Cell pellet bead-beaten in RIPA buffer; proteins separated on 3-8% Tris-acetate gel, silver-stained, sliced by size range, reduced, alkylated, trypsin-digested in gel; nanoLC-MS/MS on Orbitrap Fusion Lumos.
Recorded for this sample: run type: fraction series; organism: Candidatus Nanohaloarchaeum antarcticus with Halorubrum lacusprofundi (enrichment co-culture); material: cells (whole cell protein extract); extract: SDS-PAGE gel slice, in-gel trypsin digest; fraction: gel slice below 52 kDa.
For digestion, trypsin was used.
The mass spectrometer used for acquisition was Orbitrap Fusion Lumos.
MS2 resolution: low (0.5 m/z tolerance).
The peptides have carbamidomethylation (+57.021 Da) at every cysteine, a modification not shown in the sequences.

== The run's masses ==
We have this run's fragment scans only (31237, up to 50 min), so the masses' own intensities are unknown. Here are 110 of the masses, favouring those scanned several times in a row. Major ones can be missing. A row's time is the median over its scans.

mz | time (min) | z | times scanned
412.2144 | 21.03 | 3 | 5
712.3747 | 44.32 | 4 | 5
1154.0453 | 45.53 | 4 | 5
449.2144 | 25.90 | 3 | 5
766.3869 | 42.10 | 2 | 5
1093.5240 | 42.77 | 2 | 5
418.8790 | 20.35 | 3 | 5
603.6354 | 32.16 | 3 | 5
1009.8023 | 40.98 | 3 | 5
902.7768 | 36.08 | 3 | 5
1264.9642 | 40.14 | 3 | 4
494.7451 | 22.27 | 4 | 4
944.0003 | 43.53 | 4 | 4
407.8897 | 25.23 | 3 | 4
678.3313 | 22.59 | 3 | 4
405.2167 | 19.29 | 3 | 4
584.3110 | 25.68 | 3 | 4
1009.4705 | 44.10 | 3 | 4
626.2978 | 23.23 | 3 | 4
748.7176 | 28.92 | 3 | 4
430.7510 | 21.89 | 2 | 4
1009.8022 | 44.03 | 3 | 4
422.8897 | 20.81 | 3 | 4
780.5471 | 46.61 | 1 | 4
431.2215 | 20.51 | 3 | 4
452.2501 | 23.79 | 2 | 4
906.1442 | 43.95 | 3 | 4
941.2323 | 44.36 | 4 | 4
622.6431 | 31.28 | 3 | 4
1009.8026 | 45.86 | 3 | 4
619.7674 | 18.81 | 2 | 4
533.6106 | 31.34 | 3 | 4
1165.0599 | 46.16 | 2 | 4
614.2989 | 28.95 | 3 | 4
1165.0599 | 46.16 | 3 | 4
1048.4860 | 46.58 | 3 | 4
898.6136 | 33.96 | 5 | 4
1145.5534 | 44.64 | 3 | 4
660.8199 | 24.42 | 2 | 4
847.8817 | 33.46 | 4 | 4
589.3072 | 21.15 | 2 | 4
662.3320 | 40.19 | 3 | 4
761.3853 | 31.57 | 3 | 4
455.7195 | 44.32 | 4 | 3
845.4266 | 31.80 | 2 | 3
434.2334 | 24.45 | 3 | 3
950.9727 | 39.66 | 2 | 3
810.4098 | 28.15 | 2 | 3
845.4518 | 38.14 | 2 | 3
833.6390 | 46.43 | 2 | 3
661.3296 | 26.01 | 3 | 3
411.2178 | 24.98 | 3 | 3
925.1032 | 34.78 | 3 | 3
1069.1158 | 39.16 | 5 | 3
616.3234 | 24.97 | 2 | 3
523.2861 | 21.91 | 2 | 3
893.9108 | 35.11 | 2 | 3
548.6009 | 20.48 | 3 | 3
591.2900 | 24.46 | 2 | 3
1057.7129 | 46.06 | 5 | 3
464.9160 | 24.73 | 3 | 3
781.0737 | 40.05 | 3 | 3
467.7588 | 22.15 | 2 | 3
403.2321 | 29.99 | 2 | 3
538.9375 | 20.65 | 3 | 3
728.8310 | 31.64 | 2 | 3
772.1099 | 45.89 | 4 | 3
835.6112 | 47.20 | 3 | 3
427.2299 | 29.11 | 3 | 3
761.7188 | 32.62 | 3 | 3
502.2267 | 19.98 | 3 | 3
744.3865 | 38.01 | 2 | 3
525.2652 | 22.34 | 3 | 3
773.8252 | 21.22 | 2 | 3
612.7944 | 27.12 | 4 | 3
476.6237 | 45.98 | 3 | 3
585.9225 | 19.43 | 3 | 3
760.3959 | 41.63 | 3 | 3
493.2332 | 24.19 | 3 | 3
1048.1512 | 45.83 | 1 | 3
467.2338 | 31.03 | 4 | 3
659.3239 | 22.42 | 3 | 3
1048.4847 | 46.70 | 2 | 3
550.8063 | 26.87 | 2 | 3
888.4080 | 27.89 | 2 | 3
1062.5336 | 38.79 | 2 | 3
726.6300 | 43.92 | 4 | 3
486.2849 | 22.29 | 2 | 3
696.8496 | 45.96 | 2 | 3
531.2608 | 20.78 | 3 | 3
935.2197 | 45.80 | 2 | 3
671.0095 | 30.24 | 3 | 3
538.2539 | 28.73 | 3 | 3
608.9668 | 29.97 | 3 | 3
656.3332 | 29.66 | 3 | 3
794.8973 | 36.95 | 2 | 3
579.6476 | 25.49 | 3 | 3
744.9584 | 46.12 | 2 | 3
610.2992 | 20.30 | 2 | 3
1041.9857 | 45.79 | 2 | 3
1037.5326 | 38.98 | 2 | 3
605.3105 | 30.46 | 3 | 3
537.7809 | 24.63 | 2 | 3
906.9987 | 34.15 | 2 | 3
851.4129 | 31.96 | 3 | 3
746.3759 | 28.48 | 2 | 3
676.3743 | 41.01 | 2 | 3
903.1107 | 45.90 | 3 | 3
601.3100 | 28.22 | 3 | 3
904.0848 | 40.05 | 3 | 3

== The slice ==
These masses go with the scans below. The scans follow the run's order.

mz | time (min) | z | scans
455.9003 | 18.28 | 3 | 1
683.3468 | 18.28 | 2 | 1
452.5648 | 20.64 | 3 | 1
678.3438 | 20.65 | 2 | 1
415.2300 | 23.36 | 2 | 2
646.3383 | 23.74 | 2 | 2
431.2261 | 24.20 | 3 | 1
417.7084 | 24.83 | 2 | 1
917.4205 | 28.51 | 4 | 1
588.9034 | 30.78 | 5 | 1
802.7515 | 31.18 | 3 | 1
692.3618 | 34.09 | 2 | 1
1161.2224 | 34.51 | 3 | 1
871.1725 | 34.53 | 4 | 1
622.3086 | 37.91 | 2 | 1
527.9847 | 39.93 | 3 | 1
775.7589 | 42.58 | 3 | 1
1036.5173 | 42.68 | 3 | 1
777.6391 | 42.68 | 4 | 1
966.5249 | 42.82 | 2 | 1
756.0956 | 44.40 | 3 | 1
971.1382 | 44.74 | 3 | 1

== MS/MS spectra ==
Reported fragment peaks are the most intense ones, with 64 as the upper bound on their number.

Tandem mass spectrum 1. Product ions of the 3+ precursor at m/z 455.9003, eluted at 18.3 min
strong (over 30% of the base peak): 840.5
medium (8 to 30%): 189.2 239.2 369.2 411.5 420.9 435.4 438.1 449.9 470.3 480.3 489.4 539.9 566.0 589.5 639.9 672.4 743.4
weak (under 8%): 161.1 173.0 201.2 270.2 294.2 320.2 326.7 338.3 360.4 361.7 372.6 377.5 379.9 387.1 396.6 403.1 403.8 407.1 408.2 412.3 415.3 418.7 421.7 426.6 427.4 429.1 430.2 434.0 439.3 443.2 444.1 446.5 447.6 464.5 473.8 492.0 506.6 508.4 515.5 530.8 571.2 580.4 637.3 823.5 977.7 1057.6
Peptide: STVTHPATTTHGR - 0.99
Fragment assignments:
  369.2 y3+ +HGR
  470.3 y4+ +T
  571.2 y5+ +T
  672.4 y6+ +T
  743.4 y7+ +A
  840.5 y8+ +P
  420.9 y8++
  489.4 y9++ +H
  539.9 y10++ +T
  589.5 y11++ +V
  639.9 y12++ +T
  189.2 b2+ +ST
  823.5 y8-NH3+
  480.3 y9-H2O++
  270.2 b3-H2O+
  161.1 a2+
  449.9 parent-H2O+++

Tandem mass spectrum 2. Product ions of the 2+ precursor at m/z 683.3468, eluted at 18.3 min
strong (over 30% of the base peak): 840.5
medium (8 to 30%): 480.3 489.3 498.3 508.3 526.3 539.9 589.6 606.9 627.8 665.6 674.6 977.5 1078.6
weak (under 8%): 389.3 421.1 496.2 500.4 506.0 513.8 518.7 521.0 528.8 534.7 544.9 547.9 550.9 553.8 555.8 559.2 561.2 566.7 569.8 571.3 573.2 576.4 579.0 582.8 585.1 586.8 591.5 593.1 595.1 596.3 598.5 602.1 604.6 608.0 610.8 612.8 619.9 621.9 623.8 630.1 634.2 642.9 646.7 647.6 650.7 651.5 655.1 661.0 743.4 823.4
The same neutral mass as scan 1, in a different charge state and at about the same time. Shared peaks include scan 1's y5+, y7+, y8+, y9++, y10++ and y11++.
Peptide: STVTHPATTTHGR - 0.99
Fragment assignments:
  571.3 y5+
  743.4 y7+ +AT
  840.5 y8+ +P
  977.5 y9+ +H
  489.3 y9++
  1078.6 y10+ +T
  539.9 y10++
  589.6 y11++ +V
  389.3 b4+
  526.3 b5+ +H
  480.3 y9-H2O++
  508.3 b5-H2O+
  498.3 a5+
  674.6 parent-H2O++

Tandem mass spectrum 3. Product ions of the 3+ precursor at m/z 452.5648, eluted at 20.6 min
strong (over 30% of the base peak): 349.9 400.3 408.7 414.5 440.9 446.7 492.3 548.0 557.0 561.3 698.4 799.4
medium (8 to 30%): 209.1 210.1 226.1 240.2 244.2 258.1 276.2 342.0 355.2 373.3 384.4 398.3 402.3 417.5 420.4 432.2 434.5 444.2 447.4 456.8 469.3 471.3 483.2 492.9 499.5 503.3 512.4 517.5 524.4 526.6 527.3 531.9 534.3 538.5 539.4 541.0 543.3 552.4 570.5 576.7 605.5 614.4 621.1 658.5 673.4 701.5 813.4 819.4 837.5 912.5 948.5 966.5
Peptide: DKEALTHEGVEK - 0.99
Fragment assignments:
  276.2 y2+ +EK
  432.2 y4+ +GV
  561.3 y5+ +E
  698.4 y6+ +H
  349.9 y6++
  799.4 y7+ +T
  400.3 y7++
  912.5 y8+ +L
  456.8 y8++
  492.3 y9++ +A
  557.0 y10++ +E
  621.1 y11++ +K
  414.5 y11+++
  244.2 b2+ +DK
  444.2 b4+ +EA
  398.3 b7++ +LTH
  541.0 b10++ +EGV
  605.5 b11++ +E
  543.3 y5-H2O+
  966.5 y9-NH3+
  226.1 b2-H2O+
  446.7 parent-H2O+++

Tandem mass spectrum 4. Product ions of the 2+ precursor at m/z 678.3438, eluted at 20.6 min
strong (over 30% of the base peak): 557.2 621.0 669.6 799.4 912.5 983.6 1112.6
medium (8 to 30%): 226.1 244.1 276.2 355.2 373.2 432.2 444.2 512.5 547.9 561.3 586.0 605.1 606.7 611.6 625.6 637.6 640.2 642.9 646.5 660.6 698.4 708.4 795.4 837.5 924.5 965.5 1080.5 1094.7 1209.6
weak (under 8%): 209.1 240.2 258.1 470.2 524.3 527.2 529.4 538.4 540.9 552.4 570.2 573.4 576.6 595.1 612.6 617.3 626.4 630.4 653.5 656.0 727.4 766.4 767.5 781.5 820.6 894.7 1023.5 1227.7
The same neutral mass as scan 3, at another charge and at about the same time. The peaks in common include that scan's b4+, y2+, y4+, y5+, y6+, y7+, y8+ and y11++.
Peptide: DKEALTHEGVEK - 0.99
Fragment assignments:
  276.2 y2+ +EK
  432.2 y4+ +GV
  561.3 y5+ +E
  698.4 y6+ +H
  799.4 y7+ +T
  912.5 y8+ +L
  983.6 y9+ +A
  1112.6 y10+ +E
  621.0 y11++ +K
  244.1 b2+ +DK
  373.2 b3+ +E
  444.2 b4+ +A
  795.4 b7+ +LTH
  924.5 b8+ +E
  1080.5 b10+ +GV
  1209.6 b11+ +E
  258.1 y2-H2O+
  781.5 y7-H2O+
  965.5 y9-H2O+
  1094.7 y10-H2O+
  547.9 y10-H2O++
  226.1 b2-H2O+
  355.2 b3-H2O+
  529.4 a5+
  630.4 a6+
  557.2 y10++ or b5+
  669.6 parent-H2O++

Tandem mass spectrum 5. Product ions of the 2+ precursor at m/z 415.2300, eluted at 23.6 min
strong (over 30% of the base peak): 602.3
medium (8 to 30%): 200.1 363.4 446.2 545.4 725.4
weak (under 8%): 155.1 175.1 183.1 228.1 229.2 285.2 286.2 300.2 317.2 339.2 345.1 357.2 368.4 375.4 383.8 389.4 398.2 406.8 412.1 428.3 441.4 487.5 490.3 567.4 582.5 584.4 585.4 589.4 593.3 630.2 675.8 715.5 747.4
Peptide: NLGVEAAR - 0.99
Fragment assignments:
  175.1 y1+ +R
  317.2 y3+ +AA
  446.2 y4+ +E
  545.4 y5+ +V
  602.3 y6+ +G
  715.5 y7+ +L
  285.2 b3+ +NLG
  428.3 y4-H2O+
  585.4 y6-NH3+
  200.1 a2+

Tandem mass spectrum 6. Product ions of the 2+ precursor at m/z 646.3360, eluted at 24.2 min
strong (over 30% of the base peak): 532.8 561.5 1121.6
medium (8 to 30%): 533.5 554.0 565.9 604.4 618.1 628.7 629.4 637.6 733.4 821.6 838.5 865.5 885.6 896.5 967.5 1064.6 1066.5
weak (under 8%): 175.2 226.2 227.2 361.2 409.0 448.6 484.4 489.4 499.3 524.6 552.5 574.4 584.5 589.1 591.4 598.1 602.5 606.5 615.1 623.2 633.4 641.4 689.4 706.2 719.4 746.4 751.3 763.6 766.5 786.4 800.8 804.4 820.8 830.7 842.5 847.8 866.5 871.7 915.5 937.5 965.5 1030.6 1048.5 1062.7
Peptide: GIGPAYEDKVSR - 0.99
Fragment assignments:
  175.2 y1+ +R
  361.2 y3+ +VS
  489.4 y4+ +K
  604.4 y5+ +D
  733.4 y6+ +E
  896.5 y7+ +Y
  967.5 y8+ +A
  484.4 y8++
  1064.6 y9+ +P
  532.8 y9++
  1121.6 y10+ +G
  561.5 y10++
  618.1 y11++ +I
  1030.6 b10+
  637.6 parent-H2O++

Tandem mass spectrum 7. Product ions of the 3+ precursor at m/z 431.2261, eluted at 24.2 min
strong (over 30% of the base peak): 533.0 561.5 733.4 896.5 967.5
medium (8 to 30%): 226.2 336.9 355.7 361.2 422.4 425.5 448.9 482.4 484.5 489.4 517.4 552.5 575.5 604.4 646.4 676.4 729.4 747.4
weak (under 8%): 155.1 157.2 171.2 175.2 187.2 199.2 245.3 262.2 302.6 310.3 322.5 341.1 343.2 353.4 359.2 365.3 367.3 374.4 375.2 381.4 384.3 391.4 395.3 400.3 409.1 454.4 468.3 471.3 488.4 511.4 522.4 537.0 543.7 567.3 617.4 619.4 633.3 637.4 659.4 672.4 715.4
The same neutral mass as scan 6, at another charge and at about the same time. Recurring here: that scan's y4+, y5+, y6+, y7+, y8+, y8++, y9++ and y10++.
Peptide: GIGPAYEDKVSR - 0.99
Fragment assignments:
  175.2 y1+ +R
  262.2 y2+ +S
  361.2 y3+ +V
  489.4 y4+ +K
  604.4 y5+ +D
  733.4 y6+ +E
  367.3 y6++
  896.5 y7+ +Y
  448.9 y7++
  967.5 y8+ +A
  484.5 y8++
  533.0 y9++ +P
  355.7 y9+++
  561.5 y10++ +G
  171.2 b2+ +GI
  471.3 y4-H2O+
  715.4 y6-H2O+
  552.5 y10-H2O++
  425.5 parent-H2O+++

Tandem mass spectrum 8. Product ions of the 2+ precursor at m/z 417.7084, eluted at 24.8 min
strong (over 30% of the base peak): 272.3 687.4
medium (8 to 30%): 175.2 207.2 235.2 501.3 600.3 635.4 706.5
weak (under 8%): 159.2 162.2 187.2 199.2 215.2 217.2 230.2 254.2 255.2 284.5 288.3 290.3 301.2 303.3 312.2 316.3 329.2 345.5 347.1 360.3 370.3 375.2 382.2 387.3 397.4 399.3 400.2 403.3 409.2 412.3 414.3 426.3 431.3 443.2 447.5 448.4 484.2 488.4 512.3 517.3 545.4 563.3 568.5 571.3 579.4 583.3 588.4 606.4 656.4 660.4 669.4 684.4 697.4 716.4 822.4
Peptide: FSVNDPR - 0.95
Fragment assignments:
  175.2 y1+ +R
  272.3 y2+ +P
  387.3 y3+ +D
  501.3 y4+ +N
  600.3 y5+ +V
  687.4 y6+ +S
  235.2 b2+ +FS
  563.3 b5+ +VND
  660.4 b6+ +P
  254.2 y2-H2O+
  255.2 y2-NH3+
  370.3 y3-NH3+
  669.4 y6-H2O+
  217.2 b2-H2O+
  316.3 b3-H2O+
  431.3 b4-NH3+
  207.2 a2+

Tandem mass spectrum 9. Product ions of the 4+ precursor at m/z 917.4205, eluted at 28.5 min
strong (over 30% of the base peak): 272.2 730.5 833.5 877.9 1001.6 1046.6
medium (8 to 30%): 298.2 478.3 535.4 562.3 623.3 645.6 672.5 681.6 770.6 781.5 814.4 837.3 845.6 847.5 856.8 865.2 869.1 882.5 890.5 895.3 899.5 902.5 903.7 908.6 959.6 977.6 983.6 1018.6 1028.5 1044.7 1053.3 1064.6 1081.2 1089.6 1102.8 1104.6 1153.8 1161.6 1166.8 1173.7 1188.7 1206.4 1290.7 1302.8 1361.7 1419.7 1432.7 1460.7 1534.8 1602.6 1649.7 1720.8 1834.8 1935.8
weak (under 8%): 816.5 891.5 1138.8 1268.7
Peptide: LHNLGPGGSGSSPEAVTNADDEEGSDGDPAPIHVDPR - 0.99
Fragment assignments:
  272.2 y2+ +PR
  623.3 y5+ +HVD
  1001.6 y9+
  1173.7 y11+ +GD
  1432.7 y14+ +GSD
  903.7 y17++ +DEE
  1153.8 y22++
  478.3 b4+
  535.4 b5+ +G
  890.5 b10+
  977.6 b11+ +S
  1064.6 b12+ +S
  1161.6 b13+ +P
  1290.7 b14+ +E
  1361.7 b15+ +A
  681.6 b15++
  1460.7 b16+ +V
  983.6 y9-H2O+
  959.6 b11-H2O+
  1046.6 b12-H2O+
  865.2 b19-H2O++
  730.5 y21-H2O+++ or b16++
  781.5 b17++ or y15++
  833.5 y7+ or b9+
  1044.7 b22-H2O++ or y20-H2O++
  1053.3 y20++ or b22++
  891.5 b10+ isotope

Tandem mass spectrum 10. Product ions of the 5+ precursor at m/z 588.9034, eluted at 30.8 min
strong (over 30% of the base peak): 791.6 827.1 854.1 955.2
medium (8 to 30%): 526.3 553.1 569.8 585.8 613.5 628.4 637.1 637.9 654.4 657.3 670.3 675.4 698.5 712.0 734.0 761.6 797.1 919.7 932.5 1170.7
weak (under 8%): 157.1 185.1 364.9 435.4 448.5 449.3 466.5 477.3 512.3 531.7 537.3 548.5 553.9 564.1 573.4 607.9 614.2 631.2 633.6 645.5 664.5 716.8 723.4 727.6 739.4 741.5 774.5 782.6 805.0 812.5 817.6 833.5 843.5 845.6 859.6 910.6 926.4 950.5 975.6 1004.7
Peptide: GKQYPTVSAVAMNAVDHPFGGSAKPGQPK at M+1 - 0.98
Fragment assignments:
  526.3 y5+
  654.4 y6+ +K
  812.5 y8+ +SA
  435.4 y9++ +G
  537.3 y11++ +FG
  1170.7 y12+ +P
  712.0 y14++ +DH
  761.6 y15++ +V
  797.1 y16++ +A
  854.1 y17++ +N
  569.8 y17+++
  919.7 y18++ +M
  613.5 y18+++
  955.2 y19++ +A
  637.1 y19+++
  1004.7 y20++ +V
  670.3 y20+++
  477.3 b4+
  675.4 b6+ +PT
  774.5 b7+ +V
  932.5 b9+ +SA
  657.3 b6-H2O+
  843.5 b8-H2O+
  833.5 a8+

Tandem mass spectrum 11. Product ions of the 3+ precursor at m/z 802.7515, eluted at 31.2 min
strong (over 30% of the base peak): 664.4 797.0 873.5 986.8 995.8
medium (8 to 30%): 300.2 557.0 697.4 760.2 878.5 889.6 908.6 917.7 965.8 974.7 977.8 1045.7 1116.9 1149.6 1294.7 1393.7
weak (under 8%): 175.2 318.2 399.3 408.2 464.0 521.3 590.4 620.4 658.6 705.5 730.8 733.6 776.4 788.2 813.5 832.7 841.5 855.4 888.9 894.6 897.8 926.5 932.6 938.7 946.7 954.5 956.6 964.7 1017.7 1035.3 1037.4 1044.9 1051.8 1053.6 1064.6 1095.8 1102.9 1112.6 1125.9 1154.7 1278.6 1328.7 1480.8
Peptide: ESTVPVLSIRPDGETARYPYR - 0.99
Fragment assignments:
  175.2 y1+ +R
  1112.6 y9+
  557.0 y9++
  897.8 y15++
  995.8 y17++ +PV
  664.4 y17+++
  697.4 y18+++ +V
  1095.8 y19++ +T
  760.2 y20+++ +S
  318.2 b3+ +EST
  813.5 b8+
  590.4 b11++ +IRP
  1294.7 b12+ +D
  986.8 b18++
  1035.3 b19++ +P
  1116.9 b20++ +Y
  399.3 b4-H2O+
  1064.6 b10-H2O+
  977.8 b18-H2O++
  908.6 b9-H2O+ or y7-H2O+
  797.0 parent-H2O+++

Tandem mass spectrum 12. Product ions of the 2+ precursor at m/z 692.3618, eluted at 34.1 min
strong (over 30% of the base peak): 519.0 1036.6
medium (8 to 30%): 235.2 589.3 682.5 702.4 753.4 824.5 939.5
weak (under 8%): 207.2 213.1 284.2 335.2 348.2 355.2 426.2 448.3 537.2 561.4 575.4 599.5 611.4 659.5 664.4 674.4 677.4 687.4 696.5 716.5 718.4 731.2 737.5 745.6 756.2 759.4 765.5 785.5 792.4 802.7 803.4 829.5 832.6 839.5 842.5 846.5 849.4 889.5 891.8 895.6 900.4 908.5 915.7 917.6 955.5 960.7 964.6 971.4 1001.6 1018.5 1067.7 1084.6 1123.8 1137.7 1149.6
Peptide: YAIPDAAAYITSK - 0.99
Fragment assignments:
  335.2 y3+ +TSK
  448.3 y4+ +I
  611.4 y5+ +Y
  682.5 y6+ +A
  753.4 y7+ +A
  824.5 y8+ +A
  939.5 y9+ +D
  1036.6 y10+ +P
  519.0 y10++
  1149.6 y11+ +I
  575.4 y11++
  235.2 b2+ +YA
  348.2 b3+ +I
  702.4 b7+
  664.4 y6-H2O+
  1018.5 y10-H2O+
  207.2 a2+
  674.4 a7+

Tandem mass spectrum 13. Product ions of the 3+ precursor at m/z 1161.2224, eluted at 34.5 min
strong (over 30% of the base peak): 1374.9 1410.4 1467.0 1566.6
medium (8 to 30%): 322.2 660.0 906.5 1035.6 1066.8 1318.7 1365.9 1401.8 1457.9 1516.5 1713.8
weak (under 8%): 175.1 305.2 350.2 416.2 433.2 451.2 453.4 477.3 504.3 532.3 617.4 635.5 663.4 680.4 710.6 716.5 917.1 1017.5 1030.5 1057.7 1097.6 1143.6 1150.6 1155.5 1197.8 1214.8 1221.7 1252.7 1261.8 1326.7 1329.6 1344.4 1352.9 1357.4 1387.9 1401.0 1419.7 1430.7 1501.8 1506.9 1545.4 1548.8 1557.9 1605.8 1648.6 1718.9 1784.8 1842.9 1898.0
Peptide: WYTVLAPEQFDRQELGETPADEPEKVYDR - 0.99
Fragment assignments:
  175.1 y1+ +R
  453.4 y3+ +YD
  680.4 y5+ +KV
  906.5 y7+ +PE
  1035.6 y8+ +E
  1150.6 y9+ +D
  1221.7 y10+ +A
  1318.7 y11+ +P
  660.0 y11++
  1419.7 y12+ +T
  710.6 y12++
  1548.8 y13+ +E
  1605.8 y14+ +G
  1718.9 y15+ +L
  1066.8 y18++ +RQE
  1197.8 y20++ +FD
  1261.8 y21++ +Q
  1374.9 y23++ +PE
  1410.4 y24++ +A
  1467.0 y25++ +L
  1516.5 y26++ +V
  1566.6 y27++ +T
  1648.6 y28++ +Y
  350.2 b2+ +WY
  451.2 b3+ +T
  1506.9 b12+
  1401.8 b24++
  1017.5 y8-H2O+
  1057.7 y18-H2O++
  1252.7 y21-H2O++
  1365.9 y23-H2O++
  1457.9 y25-H2O++
  1557.9 y27-H2O++
  433.2 b3-H2O+
  532.3 b4-H2O+
  716.5 b6-H2O+
  322.2 a2+

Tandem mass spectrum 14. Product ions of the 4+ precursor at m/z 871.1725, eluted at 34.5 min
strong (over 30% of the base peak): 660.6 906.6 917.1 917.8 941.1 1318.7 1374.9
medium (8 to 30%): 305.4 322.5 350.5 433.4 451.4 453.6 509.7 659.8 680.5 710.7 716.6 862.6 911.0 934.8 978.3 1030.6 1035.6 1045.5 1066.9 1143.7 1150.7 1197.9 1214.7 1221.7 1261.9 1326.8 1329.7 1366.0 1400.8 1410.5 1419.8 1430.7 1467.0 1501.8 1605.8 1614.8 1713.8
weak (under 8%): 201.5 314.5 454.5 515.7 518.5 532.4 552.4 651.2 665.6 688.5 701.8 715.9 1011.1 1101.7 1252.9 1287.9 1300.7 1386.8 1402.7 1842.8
The same neutral mass as scan 13, in a different charge state and at about the same time. Shared peaks include scan 13's y12++, y14+, y18++, y20++, y21++, y23++, y24++ and y25++.
Peptide: WYTVLAPEQFDRQELGETPADEPEKVYDR - 0.99
Fragment assignments:
  552.4 y4+
  680.5 y5+ +K
  906.6 y7+ +PE
  1035.6 y8+ +E
  518.5 y8++
  1150.7 y9+ +D
  1221.7 y10+ +A
  1318.7 y11+ +P
  1419.8 y12+ +T
  710.7 y12++
  1605.8 y14+ +GE
  1066.9 y18++
  1197.9 y20++ +FD
  1261.9 y21++ +Q
  1374.9 y23++ +PE
  917.1 y23+++
  1410.5 y24++ +A
  1467.0 y25++ +L
  978.3 y25+++
  451.4 b3+ +WYT
  1300.7 y11-H2O+
  1252.9 y21-H2O++
  1366.0 y23-H2O++
  532.4 b4-H2O+

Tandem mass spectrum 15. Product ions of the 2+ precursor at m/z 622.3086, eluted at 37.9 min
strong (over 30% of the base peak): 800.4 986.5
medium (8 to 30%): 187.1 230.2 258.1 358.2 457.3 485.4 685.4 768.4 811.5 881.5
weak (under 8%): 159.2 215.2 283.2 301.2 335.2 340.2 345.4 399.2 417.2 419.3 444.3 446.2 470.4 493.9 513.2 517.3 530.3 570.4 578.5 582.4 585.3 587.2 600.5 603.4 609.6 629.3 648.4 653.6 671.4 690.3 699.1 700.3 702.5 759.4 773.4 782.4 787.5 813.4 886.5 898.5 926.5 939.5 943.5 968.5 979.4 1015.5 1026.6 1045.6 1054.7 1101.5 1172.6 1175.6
Peptide: AWWDDIVGPGK - 0.99
Fragment assignments:
  301.2 y3+ +PGK
  358.2 y4+ +G
  457.3 y5+ +V
  570.4 y6+ +I
  685.4 y7+ +D
  800.4 y8+ +D
  986.5 y9+ +W
  258.1 b2+ +AW
  886.5 b7+
  187.1 y2-NH3+
  968.5 y9-H2O+
  230.2 a2+
  159.2 imm W

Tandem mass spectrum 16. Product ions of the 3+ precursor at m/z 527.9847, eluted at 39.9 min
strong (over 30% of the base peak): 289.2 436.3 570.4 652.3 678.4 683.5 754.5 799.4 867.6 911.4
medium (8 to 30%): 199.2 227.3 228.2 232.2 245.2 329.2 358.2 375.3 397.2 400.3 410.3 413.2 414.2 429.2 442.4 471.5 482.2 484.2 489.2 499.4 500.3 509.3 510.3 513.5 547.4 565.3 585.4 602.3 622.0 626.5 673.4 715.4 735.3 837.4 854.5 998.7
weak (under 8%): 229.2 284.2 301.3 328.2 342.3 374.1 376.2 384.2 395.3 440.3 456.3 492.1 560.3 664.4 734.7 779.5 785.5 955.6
Peptide: LLLDEMIALGIRPK - 0.99
Fragment assignments:
  400.3 y3+ +RPK
  513.5 y4+ +I
  570.4 y5+ +G
  683.5 y6+ +L
  342.3 y6++
  754.5 y7+ +A
  867.6 y8+ +I
  998.7 y9+ +M
  622.0 y11++ +DE
  678.4 y12++ +L
  227.3 b2+ +LL
  715.4 b6+
  199.2 a2+

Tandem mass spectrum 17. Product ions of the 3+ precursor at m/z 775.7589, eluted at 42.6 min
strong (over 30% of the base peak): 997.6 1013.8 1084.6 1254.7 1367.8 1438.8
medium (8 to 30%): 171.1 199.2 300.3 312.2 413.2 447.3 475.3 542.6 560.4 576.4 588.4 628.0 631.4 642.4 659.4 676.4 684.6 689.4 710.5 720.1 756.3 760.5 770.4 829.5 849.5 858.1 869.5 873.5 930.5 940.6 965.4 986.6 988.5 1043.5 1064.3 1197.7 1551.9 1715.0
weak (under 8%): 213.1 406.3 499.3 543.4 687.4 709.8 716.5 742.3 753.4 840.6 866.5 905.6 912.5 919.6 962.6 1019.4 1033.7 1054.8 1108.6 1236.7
Peptide: VVTPDVYIAIGISGAVQHVAGMK - 0.99
Fragment assignments:
  406.3 y4+
  642.4 y6+ +HV
  770.4 y7+ +Q
  869.5 y8+ +V
  940.6 y9+ +A
  997.6 y10+ +G
  499.3 y10++
  1084.6 y11+ +S
  1197.7 y12+ +I
  1254.7 y13+ +G
  628.0 y13++
  1367.8 y14+ +I
  1438.8 y15+ +A
  1551.9 y16+ +I
  1715.0 y17+ +Y
  858.1 y17++
  965.4 y19++ +DV
  1013.8 y20++ +P
  1064.3 y21++ +T
  709.8 y21+++
  199.2 b2+ +VV
  300.3 b3+ +T
  753.4 y7-NH3+
  1236.7 y13-H2O+
  756.3 b7-H2O+
  171.1 a2+
  684.6 y14++ or b14-H2O++
  720.1 y15++ or b15-H2O++
  849.5 y17-NH3++ or y17-H2O++

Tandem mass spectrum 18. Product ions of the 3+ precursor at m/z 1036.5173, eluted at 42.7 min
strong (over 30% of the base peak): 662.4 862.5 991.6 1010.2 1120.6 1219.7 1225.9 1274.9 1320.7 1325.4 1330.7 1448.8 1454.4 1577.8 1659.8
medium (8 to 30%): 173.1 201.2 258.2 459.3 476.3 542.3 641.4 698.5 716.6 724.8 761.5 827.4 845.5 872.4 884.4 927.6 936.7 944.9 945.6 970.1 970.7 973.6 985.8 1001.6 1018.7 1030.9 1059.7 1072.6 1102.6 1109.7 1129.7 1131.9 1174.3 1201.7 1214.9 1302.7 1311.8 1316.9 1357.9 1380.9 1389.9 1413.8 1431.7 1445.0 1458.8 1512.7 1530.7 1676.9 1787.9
Peptide: TVEETVGEKVEETVEKTVEETVGETVEK - 0.99
Fragment assignments:
  476.3 y4+
  662.4 y6+ +GE
  761.5 y7+ +V
  862.5 y8+ +T
  991.6 y9+ +E
  1120.6 y10+ +E
  1219.7 y11+ +V
  1320.7 y12+ +T
  1448.8 y13+ +K
  1577.8 y14+ +E
  1676.9 y15+ +V
  1018.7 y18++ +EET
  1274.9 y23++
  1325.4 y24++ +T
  1389.9 y25++ +E
  1454.4 y26++ +E
  970.1 y26+++
  201.2 b2+ +TV
  459.3 b4+ +EE
  973.6 b9+
  1072.6 b10+ +V
  1201.7 b11+ +E
  1330.7 b12+ +E
  1431.7 b13+ +T
  716.6 b13++
  1530.7 b14+ +V
  1659.8 b15+ +E
  1787.9 b16+ +K
  1174.3 b21++
  258.2 y2-H2O+
  1102.6 y10-H2O+
  1380.9 y25-H2O++
  542.3 b5-H2O+
  641.4 b6-H2O+
  698.5 b7-H2O+
  827.4 b8-H2O+
  1413.8 b13-H2O+
  1512.7 b14-H2O+
  985.8 b18-H2O++
  1214.9 b22-H2O++
  173.1 a2+
  845.5 b8+ or y8-NH3+
  1302.7 y12-H2O+ or a12+
  1030.9 parent-H2O+++

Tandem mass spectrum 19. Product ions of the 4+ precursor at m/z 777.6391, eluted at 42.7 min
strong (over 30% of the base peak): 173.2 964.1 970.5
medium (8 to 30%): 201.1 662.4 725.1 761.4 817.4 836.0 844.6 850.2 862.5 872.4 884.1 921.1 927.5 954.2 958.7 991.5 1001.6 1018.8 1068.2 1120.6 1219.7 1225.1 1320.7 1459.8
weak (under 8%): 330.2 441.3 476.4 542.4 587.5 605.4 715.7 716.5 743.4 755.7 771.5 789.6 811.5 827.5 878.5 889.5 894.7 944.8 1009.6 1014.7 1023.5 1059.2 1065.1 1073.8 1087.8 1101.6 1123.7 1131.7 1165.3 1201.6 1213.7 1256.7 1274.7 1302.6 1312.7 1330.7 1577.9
The same neutral mass as scan 18, in a different charge state and at about the same time. The peaks in common include scan 18's y8+, y9+, y10+, y11+, y12+, y14+, y18++ and y23++.
Peptide: TVEETVGEKVEETVEKTVEETVGETVEK - 0.99
Fragment assignments:
  476.4 y4+
  605.4 y5+ +E
  662.4 y6+ +G
  761.4 y7+ +V
  862.5 y8+ +T
  991.5 y9+ +E
  1120.6 y10+ +E
  1219.7 y11+ +V
  1320.7 y12+ +T
  725.1 y13++ +K
  1577.9 y14+ +E
  789.6 y14++
  889.5 y16++ +TV
  954.2 y17++ +E
  1018.8 y18++ +E
  1068.2 y19++ +V
  1225.1 y22++ +GEK
  1274.7 y23++ +V
  850.2 y23+++
  884.1 y24+++ +T
  201.1 b2+ +TV
  330.2 b3+ +E
  1330.7 b12+
  894.7 b16++
  743.4 y7-H2O+
  1009.6 y18-H2O++
  964.1 y26-H2O+++
  441.3 b4-H2O+
  1312.7 b12-H2O+
  173.2 a2+
  817.4 a8+ or y22+++

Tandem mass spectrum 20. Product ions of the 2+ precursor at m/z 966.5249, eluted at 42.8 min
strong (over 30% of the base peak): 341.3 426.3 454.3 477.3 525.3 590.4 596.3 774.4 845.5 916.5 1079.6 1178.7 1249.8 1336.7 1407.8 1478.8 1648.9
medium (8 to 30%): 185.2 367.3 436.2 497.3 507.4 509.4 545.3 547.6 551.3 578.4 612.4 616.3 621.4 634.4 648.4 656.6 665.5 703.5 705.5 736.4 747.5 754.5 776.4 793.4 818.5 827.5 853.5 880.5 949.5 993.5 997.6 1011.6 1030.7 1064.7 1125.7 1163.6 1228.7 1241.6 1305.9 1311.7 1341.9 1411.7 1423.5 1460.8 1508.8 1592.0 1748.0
Peptide: SPVGLAASAVYAAALLSNEK - 0.99
Fragment assignments:
  477.3 y4+
  590.4 y5+ +L
  703.5 y6+ +L
  774.4 y7+ +A
  845.5 y8+ +A
  916.5 y9+ +A
  1079.6 y10+ +Y
  1178.7 y11+ +V
  1249.8 y12+ +A
  1336.7 y13+ +S
  1407.8 y14+ +A
  1478.8 y15+ +A
  1592.0 y16+ +L
  1648.9 y17+ +G
  1748.0 y18+ +V
  185.2 b2+ +SP
  341.3 b4+ +VG
  454.3 b5+ +L
  525.3 b6+ +A
  596.3 b7+ +A
  754.5 b9+ +SA
  853.5 b10+ +V
  827.5 y8-H2O+
  616.3 y12-H2O++
  1460.8 y15-H2O+
  436.2 b5-H2O+
  507.4 b6-H2O+
  578.4 b7-H2O+
  665.5 b8-H2O+
  736.4 b9-H2O+
  426.3 a5+
  497.3 a6+

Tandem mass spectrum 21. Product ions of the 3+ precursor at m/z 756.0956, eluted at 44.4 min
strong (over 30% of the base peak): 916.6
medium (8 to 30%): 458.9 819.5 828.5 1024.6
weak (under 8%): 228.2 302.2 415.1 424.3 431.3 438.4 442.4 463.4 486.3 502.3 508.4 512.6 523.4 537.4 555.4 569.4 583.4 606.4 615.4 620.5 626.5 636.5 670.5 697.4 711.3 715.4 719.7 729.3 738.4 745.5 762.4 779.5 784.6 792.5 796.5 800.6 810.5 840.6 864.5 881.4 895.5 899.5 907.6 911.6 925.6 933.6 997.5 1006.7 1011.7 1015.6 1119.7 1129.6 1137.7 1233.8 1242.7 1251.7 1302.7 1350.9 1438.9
Peptide: LAGTLVCLPVLNVPGFLAQQR - 0.99
Fragment assignments:
  502.3 y4+
  615.4 y5+ +L
  762.4 y6+ +F
  819.5 y7+ +G
  916.6 y8+ +P
  458.9 y8++
  1015.6 y9+ +V
  1129.6 y10+ +N
  1242.7 y11+ +L
  1438.9 y13+ +PV
  555.4 b6+
  715.4 b7+ +C
  828.5 b8+ +L
  925.6 b9+ +P
  1024.6 b10+ +V
  1137.7 b11+ +L
  1251.7 b12+ +N
  1350.9 b13+ +V
  899.5 y8-NH3+
  537.4 b6-H2O+
  697.4 b7-H2O+
  810.5 b8-H2O+
  1006.7 b10-H2O+
  1119.7 b11-H2O+

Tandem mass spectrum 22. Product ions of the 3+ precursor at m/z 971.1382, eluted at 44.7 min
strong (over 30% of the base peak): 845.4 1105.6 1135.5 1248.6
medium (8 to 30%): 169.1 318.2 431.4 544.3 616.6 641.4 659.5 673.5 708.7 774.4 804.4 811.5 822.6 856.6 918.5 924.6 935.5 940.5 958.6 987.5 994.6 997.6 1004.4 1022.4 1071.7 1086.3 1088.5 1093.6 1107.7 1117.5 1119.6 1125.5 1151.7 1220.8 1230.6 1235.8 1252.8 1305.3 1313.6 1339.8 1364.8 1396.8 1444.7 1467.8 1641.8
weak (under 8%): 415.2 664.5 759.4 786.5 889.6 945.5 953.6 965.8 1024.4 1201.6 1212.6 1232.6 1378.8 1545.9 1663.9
Peptide: EMGYGEHMSLLPVAGSFFLADDLLNGK - 0.99
Fragment assignments:
  431.4 y4+
  544.3 y5+ +L
  659.5 y6+ +D
  774.4 y7+ +D
  845.4 y8+ +A
  958.6 y9+ +L
  1105.6 y10+ +F
  1252.8 y11+ +F
  1339.8 y12+ +S
  1396.8 y13+ +G
  1467.8 y14+ +A
  1663.9 y16+ +PV
  945.5 y18++ +LL
  811.5 y23+++
  804.4 b7+
  935.5 b8+ +M
  1022.4 b9+ +S
  1135.5 b10+ +L
  1248.6 b11+ +L
  673.5 b12++ +P
  1444.7 b13+ +V
  641.4 y6-H2O+
  940.5 y9-H2O+
  1088.5 y10-NH3+
  1378.8 y13-H2O+
  1004.4 b9-H2O+
  1117.5 b10-H2O+
  1230.6 b11-H2O+
  1641.8 b16-H2O+
  318.2 y3+ or b3+

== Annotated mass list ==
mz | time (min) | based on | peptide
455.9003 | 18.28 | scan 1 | STVTHPATTTHGR
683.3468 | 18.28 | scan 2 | STVTHPATTTHGR
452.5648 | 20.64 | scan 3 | DKEALTHEGVEK
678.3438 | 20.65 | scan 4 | DKEALTHEGVEK
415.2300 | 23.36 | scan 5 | NLGVEAAR
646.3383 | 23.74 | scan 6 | GIGPAYEDKVSR
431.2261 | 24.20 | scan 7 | GIGPAYEDKVSR
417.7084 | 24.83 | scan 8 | FSVNDPR
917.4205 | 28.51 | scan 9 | LHNLGPGGSGSSPEAVTNADDEEGSDGDPAPIHVDPR
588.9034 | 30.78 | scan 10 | GKQYPTVSAVAMNAVDHPFGGSAKPGQPK at M+1
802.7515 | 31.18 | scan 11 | ESTVPVLSIRPDGETARYPYR
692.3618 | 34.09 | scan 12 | YAIPDAAAYITSK
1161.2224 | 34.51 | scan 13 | WYTVLAPEQFDRQELGETPADEPEKVYDR
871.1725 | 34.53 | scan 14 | WYTVLAPEQFDRQELGETPADEPEKVYDR
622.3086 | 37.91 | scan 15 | AWWDDIVGPGK
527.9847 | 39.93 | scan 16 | LLLDEMIALGIRPK
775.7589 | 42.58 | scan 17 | VVTPDVYIAIGISGAVQHVAGMK
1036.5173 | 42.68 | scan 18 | TVEETVGEKVEETVEKTVEETVGETVEK
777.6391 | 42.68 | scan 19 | TVEETVGEKVEETVEKTVEETVGETVEK
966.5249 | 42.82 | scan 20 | SPVGLAASAVYAAALLSNEK
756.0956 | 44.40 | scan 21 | LAGTLVCLPVLNVPGFLAQQR
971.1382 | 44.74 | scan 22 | EMGYGEHMSLLPVAGSFFLADDLLNGK